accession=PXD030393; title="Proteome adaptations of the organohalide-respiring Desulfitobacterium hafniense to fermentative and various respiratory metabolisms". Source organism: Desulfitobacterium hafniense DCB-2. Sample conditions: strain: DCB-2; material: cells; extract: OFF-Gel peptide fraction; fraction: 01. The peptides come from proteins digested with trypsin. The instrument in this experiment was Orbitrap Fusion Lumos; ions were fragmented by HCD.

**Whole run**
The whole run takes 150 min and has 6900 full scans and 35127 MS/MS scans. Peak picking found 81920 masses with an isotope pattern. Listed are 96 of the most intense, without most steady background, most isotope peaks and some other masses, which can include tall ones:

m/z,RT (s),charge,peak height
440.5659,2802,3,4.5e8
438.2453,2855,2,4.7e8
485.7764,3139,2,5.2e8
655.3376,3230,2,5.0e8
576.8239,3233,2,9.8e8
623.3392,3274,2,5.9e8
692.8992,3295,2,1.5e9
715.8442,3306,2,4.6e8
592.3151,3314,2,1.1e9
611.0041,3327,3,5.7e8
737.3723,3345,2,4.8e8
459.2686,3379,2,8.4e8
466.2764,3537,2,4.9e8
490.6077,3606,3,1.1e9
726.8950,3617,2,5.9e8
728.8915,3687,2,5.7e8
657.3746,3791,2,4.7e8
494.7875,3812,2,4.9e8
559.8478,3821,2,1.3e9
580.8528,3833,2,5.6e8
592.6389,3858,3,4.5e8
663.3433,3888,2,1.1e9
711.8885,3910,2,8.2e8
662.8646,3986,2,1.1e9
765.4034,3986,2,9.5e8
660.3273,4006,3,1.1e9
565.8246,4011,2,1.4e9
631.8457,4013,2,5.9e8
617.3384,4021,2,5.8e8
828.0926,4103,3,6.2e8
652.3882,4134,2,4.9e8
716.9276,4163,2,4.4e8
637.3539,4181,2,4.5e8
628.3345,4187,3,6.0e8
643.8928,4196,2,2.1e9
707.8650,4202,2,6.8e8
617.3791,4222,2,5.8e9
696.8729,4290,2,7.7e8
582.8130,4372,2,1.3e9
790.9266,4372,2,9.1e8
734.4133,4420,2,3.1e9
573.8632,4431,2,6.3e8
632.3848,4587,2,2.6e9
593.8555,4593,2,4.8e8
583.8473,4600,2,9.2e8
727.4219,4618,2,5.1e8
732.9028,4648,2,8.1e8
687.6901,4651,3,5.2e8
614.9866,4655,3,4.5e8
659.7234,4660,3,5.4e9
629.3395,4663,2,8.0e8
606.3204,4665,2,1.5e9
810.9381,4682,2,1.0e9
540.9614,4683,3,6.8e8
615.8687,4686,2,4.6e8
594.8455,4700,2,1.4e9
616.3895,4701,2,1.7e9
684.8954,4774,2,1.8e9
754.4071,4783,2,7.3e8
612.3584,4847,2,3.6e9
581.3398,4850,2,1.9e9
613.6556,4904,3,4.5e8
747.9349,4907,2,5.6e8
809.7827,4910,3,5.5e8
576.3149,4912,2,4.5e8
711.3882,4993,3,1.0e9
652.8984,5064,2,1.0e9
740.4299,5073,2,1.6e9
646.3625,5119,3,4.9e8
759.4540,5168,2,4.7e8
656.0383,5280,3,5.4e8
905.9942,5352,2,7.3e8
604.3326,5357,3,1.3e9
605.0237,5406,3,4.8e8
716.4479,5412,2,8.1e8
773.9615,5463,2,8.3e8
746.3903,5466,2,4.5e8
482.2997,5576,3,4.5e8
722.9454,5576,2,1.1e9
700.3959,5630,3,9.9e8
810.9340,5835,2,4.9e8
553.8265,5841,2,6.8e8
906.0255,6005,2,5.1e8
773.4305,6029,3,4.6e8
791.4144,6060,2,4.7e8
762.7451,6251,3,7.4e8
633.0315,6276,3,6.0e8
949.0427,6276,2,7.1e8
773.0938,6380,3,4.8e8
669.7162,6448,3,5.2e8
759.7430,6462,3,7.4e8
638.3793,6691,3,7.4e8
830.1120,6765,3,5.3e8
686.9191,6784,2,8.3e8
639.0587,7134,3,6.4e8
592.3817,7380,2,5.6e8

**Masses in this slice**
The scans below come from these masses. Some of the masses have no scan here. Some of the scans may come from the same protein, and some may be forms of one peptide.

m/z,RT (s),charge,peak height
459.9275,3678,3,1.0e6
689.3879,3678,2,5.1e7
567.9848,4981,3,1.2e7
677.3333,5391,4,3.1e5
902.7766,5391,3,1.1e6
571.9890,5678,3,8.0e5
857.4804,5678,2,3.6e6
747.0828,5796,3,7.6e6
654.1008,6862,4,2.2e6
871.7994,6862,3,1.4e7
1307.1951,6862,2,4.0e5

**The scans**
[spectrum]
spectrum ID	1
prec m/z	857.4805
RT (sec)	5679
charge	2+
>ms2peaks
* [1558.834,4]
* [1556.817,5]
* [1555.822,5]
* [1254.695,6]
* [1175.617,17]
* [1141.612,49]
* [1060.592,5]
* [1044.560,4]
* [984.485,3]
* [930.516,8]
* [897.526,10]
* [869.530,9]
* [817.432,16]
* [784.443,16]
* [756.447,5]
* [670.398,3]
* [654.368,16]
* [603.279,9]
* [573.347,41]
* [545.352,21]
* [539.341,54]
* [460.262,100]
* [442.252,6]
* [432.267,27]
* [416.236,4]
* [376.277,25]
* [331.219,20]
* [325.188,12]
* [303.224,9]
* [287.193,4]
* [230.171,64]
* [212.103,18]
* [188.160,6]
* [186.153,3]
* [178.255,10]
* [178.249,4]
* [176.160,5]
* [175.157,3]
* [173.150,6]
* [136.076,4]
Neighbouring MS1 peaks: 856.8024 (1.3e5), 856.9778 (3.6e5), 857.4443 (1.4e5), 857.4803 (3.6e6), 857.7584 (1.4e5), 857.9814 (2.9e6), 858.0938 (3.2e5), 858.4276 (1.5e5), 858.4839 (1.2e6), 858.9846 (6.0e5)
Possible peptides:
- [TMT6plex]-TELPNLYDYK[TMT6plex]: 0.99
Protein: CoA-substrate-specific enzyme activase (Dhaf_2933, B8FYN3)
Interpreted peaks: 460.262 is b2 | 230.171 is cleaved tag | 539.341 is y2 | 1141.612 is y7 | 573.347 is b3 | 432.267 is a2 | 376.277 is y1 | 545.352 is a3 | 331.219 is b1 | 212.103 is internal PN | 1175.617 is b8 | 817.432 is y4 | 654.368 is y3 | 784.443 is b5 | 325.188 is internal LPN | 897.526 is b6 | 603.279 is internal PNLYD | 303.224 is a1 | 869.530 is a6 | 930.516 is y5 | 442.252 is b2-18 | 1254.695 is y8 | 756.447 is a5 | 1060.592 is b7 | 136.076 is immonium Y | 1044.560 is y6 | 670.398 is b4

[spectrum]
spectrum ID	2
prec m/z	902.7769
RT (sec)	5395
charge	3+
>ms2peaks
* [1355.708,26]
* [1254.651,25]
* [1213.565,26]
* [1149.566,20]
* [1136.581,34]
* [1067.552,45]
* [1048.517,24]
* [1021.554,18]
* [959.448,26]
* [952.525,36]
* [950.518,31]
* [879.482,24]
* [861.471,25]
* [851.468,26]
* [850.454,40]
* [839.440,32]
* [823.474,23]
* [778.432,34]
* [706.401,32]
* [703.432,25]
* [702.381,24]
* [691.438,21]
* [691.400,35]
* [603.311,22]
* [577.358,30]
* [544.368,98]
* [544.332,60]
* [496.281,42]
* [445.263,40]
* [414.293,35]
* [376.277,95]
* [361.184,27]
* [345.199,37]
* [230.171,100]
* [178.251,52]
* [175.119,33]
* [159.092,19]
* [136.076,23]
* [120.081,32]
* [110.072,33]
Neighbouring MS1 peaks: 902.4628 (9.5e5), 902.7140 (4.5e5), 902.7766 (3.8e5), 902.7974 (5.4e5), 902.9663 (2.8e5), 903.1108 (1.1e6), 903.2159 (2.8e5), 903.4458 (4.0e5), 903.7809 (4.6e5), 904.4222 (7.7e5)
Possible peptides:
- [TMT6plex]-ALYESGM[Oxidation]DTIPSESEC[Carbamidomethyl]FPAK[TMT6plex]: 0.99
Protein: CoA-substrate-specific enzyme activase (Dhaf_2933, B8FYN3)
Interpreted peaks: 230.171 is cleaved tag | 544.368 is y3 | 376.277 is y1 | 1067.552 is y7 | 850.454 is b6 | 414.293 is b2 | 706.401 is b4 | 120.081 is immonium F | 577.358 is b3 | 851.468 is y5 | 1213.565 is b9 | 1048.517 is b8-64 | 136.076 is immonium Y | 691.438 is y4 | 1149.566 is b9-64

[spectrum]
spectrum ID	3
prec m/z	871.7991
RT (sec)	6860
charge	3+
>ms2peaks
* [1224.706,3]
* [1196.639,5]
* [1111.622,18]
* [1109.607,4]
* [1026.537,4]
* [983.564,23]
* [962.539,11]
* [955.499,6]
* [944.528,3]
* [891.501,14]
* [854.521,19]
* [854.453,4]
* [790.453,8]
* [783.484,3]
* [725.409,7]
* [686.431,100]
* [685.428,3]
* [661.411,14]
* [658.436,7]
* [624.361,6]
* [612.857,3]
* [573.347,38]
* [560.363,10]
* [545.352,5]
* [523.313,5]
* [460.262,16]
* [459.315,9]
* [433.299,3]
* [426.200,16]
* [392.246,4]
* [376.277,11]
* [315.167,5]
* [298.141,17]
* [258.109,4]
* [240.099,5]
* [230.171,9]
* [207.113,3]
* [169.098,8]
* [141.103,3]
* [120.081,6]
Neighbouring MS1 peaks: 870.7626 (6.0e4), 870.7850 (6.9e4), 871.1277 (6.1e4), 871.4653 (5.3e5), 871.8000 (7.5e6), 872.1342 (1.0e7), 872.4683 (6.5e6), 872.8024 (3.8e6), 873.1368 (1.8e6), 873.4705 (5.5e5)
Possible peptides:
- [TMT6plex]-TELLPAEQLESFATETTM[Oxidation]K[TMT6plex]: 0.99
Protein: CoA-substrate-specific enzyme activase (Dhaf_2933, B8FYN3)
Interpreted peaks: 686.431 is b4 | 573.347 is b3 | 983.564 is b7 | 854.521 is b6 | 1111.622 is b8 | 298.141 is internal PAE | 426.200 is internal PAEQ | 460.262 is b2 | 891.501 is y6-64 | 661.411 is y4-64 | 376.277 is y1 | 962.539 is y7-64 | 560.363 is y3-64 | 459.315 is y2-64 | 230.171 is cleaved tag | 790.453 is y5-64 | 169.098 is internal PA | 658.436 is a4 | 725.409 is y4 | 120.081 is immonium F | 955.499 is y6 | 624.361 is y3 | 523.313 is y2 | 1196.639 is y9-64 | 545.352 is a3 | 240.099 is internal EQ-18 | 1026.537 is y7 | 1109.607 is y8-64 | 854.453 is y5 | 258.109 is internal EQ | 141.103 is internal PA-28 | 783.484 is b5 | 1224.706 is b9

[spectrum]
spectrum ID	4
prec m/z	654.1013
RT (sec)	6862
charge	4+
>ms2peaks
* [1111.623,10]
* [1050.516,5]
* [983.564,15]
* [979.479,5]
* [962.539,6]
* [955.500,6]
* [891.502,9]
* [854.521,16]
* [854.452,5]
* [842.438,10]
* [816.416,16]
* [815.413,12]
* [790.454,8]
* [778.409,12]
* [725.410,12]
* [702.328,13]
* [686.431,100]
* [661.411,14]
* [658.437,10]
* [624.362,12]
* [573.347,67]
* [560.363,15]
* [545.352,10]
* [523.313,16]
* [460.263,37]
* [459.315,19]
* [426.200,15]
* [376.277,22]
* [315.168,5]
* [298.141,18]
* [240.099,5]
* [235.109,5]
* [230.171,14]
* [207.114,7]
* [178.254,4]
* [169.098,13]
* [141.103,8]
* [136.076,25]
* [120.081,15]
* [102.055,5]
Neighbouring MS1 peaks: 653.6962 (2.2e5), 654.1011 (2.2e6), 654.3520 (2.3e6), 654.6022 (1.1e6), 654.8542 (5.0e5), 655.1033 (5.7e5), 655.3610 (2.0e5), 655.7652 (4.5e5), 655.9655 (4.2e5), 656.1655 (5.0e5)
Same neutral mass as scan 3, in a different charge state and at about the same time. The peaks in common include scan 3's b7, b8, y1, y2, y3, y4, y5 and y6.
Possible peptides:
- [TMT6plex]-TELLPAEQLESFATETTM[Oxidation]K[TMT6plex]: 0.99
Protein: CoA-substrate-specific enzyme activase (Dhaf_2933, B8FYN3)
Interpreted peaks: 686.431 is b4 | 573.347 is b3 | 460.263 is b2 | 376.277 is y1 | 459.315 is y2-64 | 298.141 is internal PAE | 854.521 is b6 | 523.313 is y2 | 120.081 is immonium F | 426.200 is internal PAEQ | 560.363 is y3-64 | 983.564 is b7 | 661.411 is y4-64 | 230.171 is cleaved tag | 169.098 is internal PA | 624.362 is y3 | 725.410 is y4 | 545.352 is a3 | 658.437 is a4 | 1111.623 is b8 | 891.502 is y6-64 | 141.103 is internal PA-28 | 790.454 is y5-64 | 207.114 is internal SF-28 | 955.500 is y6 | 962.539 is y7-64 | 235.109 is internal SF | 854.452 is y5 | 102.055 is immonium E

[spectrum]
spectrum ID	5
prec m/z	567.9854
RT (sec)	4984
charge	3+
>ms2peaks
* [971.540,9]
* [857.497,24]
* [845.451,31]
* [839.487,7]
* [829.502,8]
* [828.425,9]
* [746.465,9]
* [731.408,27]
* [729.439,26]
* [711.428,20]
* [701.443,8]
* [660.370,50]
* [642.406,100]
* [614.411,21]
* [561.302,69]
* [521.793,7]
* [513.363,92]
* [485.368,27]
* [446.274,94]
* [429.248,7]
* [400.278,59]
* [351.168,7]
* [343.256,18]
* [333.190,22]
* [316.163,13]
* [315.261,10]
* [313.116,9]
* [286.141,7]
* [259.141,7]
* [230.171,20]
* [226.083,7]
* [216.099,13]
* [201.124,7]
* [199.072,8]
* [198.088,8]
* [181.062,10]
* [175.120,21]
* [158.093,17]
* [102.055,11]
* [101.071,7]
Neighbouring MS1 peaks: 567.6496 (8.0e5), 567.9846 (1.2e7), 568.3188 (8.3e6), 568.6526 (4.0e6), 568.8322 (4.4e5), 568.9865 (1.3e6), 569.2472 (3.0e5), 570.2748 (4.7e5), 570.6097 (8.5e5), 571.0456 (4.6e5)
Possible peptides:
- [TMT6plex]-IGLESQNAVDLGTR: 0.99
Protein: CoA-substrate-specific enzyme activase (Dhaf_2933, B8FYN3)
Interpreted peaks: 642.406 is b4 | 446.274 is y4 | 513.363 is b3 | 561.302 is y5 | 400.278 is b2 | 660.370 is y6 | 845.451 is y8 | 731.408 is y7 | 485.368 is a3 | 729.439 is b5 | 857.497 is b6 | 333.190 is y3 | 175.120 is y1 | 614.411 is a4 | 230.171 is cleaved tag | 711.428 is b5-18 | 343.256 is b1 | 158.093 is y1-17 | 316.163 is y3-17 | 216.099 is internal SQ | 102.055 is immonium E | 315.261 is a1 | 828.425 is y8-17 | 971.540 is b7 | 829.502 is a6 | 198.088 is internal SQ-18 | 701.443 is a5 | 101.071 is immonium Q | 259.141 is y2-17 | 286.141 is internal AVD | 429.248 is y4-17 | 839.487 is b6-18

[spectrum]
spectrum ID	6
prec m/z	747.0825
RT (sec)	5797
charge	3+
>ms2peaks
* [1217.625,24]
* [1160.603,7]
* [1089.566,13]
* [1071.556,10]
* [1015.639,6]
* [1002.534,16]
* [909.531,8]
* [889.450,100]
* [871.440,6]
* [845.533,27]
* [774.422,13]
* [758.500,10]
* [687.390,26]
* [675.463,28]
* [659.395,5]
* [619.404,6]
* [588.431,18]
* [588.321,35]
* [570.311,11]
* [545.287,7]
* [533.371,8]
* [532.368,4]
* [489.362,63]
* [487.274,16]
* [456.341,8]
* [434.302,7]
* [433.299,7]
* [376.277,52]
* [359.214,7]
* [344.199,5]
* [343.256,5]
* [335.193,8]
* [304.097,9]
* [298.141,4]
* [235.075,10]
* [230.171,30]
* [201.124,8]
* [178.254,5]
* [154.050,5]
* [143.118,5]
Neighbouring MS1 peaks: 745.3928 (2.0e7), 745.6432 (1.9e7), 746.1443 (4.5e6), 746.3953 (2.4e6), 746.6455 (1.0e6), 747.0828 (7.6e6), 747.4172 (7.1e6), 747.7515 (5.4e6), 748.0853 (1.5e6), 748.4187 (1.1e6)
Possible peptides:
- [TMT6plex]-EGATVSDISAGISM[Oxidation]SVIK[TMT6plex]: 0.99
Protein: CoA-substrate-specific enzyme activase (Dhaf_2933, B8FYN3)
Interpreted peaks: 889.450 is b7 | 489.362 is y2 | 376.277 is y1 | 588.321 is b4 | 230.171 is cleaved tag | 675.463 is y4 | 845.533 is y6-64 | 687.390 is b5 | 1217.625 is b11 | 588.431 is y3 | 487.274 is b3 | 1002.534 is b8 | 774.422 is b6 | 1089.566 is b9 | 570.311 is b4-18 | 758.500 is y5-64 | 235.075 is internal SM[Oxidation] | 1071.556 is b9-18 | 909.531 is y6 | 201.124 is internal TV | 1160.603 is b10 | 359.214 is b1 | 1015.639 is y8-64 | 871.440 is b7-18 | 659.395 is a5

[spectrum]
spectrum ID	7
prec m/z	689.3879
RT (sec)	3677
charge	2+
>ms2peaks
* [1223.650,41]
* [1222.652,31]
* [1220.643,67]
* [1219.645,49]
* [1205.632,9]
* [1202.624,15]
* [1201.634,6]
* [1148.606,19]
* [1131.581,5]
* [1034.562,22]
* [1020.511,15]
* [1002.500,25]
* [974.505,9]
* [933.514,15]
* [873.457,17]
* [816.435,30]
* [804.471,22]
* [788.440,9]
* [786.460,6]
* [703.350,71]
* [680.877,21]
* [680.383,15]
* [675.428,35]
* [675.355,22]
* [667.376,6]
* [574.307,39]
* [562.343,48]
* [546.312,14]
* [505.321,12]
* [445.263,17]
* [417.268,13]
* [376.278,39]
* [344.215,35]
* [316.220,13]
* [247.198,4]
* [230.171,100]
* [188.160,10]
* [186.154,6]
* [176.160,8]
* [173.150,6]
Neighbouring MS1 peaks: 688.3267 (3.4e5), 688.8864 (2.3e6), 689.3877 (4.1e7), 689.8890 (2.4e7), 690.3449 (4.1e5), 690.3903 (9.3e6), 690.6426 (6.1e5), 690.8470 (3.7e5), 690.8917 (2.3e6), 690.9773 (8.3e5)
Possible peptides:
- [TMT6plex]-NTEELGEK[TMT6plex]: 0.99
Protein: CoA-substrate-specific enzyme activase (Dhaf_2933, B8FYN3)
Interpreted peaks: 230.171 is cleaved tag | 703.350 is b4 | 562.343 is y3 | 376.278 is y1 | 574.307 is b3 | 344.215 is b1 | 675.428 is y4 | 816.435 is b5 | 1002.500 is b7 | 804.471 is y5 | 1034.562 is y7 | 675.355 is a4 | 680.877 is prec-17^2+ | 873.457 is b6 | 445.263 is b2 | 680.383 is prec-18^2+ | 933.514 is y6 | 546.312 is a3 | 417.268 is a2 | 316.220 is a1 | 505.321 is y2 | 788.440 is a5 | 974.505 is a7 | 786.460 is y5-18

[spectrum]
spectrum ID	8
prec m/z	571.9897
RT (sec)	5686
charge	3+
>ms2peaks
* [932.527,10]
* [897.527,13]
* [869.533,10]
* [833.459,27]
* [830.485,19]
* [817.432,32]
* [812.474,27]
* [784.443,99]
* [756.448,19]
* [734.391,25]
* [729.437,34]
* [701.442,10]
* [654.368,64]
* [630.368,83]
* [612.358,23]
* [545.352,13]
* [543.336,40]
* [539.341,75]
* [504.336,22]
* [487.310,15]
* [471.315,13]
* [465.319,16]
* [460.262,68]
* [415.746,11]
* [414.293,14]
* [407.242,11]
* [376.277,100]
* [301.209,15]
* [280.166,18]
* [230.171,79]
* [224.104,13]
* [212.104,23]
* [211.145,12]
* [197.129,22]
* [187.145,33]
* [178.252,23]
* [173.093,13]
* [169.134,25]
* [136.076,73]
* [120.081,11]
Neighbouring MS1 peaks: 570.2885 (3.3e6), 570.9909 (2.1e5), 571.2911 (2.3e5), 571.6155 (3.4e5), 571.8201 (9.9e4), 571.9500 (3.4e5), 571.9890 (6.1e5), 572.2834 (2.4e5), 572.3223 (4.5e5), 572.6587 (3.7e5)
The same neutral mass as scan 1, in a different charge state and at about the same time. Recurring here: that scan's b2, b5, b6, y1, y2, y3 and y4.
Possible peptides:
- [TMT6plex]-TELPNLYDYK[TMT6plex]: 0.99
Protein: CoA-substrate-specific enzyme activase (Dhaf_2933, B8FYN3)
Interpreted peaks: 376.277 is y1 | 784.443 is b5 | 230.171 is cleaved tag | 539.341 is y2 | 136.076 is immonium Y | 460.262 is b2 | 654.368 is y3 | 817.432 is y4 | 212.104 is internal PN | 756.448 is a5 | 897.527 is b6 | 545.352 is a3 | 211.145 is internal LP | 869.533 is a6

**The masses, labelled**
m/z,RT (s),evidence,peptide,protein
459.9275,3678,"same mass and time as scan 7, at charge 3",[TMT6plex]-NTEELGEK[TMT6plex],CoA-substrate-specific enzyme activase (B8FYN3)
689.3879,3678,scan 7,[TMT6plex]-NTEELGEK[TMT6plex],CoA-substrate-specific enzyme activase (B8FYN3)
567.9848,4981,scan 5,[TMT6plex]-IGLESQNAVDLGTR,CoA-substrate-specific enzyme activase (B8FYN3)
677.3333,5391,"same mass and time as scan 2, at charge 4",[TMT6plex]-ALYESGM[Oxidation]DTIPSESEC[Carbamidomethyl]FPAK[TMT6plex],CoA-substrate-specific enzyme activase (B8FYN3)
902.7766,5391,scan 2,[TMT6plex]-ALYESGM[Oxidation]DTIPSESEC[Carbamidomethyl]FPAK[TMT6plex],CoA-substrate-specific enzyme activase (B8FYN3)
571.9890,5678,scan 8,[TMT6plex]-TELPNLYDYK[TMT6plex],CoA-substrate-specific enzyme activase (B8FYN3)
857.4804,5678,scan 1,[TMT6plex]-TELPNLYDYK[TMT6plex],CoA-substrate-specific enzyme activase (B8FYN3)
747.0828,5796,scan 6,[TMT6plex]-EGATVSDISAGISM[Oxidation]SVIK[TMT6plex],CoA-substrate-specific enzyme activase (B8FYN3)
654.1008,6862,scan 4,[TMT6plex]-TELLPAEQLESFATETTM[Oxidation]K[TMT6plex],CoA-substrate-specific enzyme activase (B8FYN3)
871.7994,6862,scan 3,[TMT6plex]-TELLPAEQLESFATETTM[Oxidation]K[TMT6plex],CoA-substrate-specific enzyme activase (B8FYN3)
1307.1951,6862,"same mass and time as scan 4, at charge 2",[TMT6plex]-TELLPAEQLESFATETTM[Oxidation]K[TMT6plex],CoA-substrate-specific enzyme activase (B8FYN3)

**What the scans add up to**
- Scans 1, 2, 3, 4, 5, 6, 7 and 8: 6 peptides of CoA-substrate-specific enzyme activase (Dhaf_2933, B8FYN3). These scans cover residues 470-483, 498-515, 526-533, 586-604, 643-652 and 707-726 of its 1415 residues.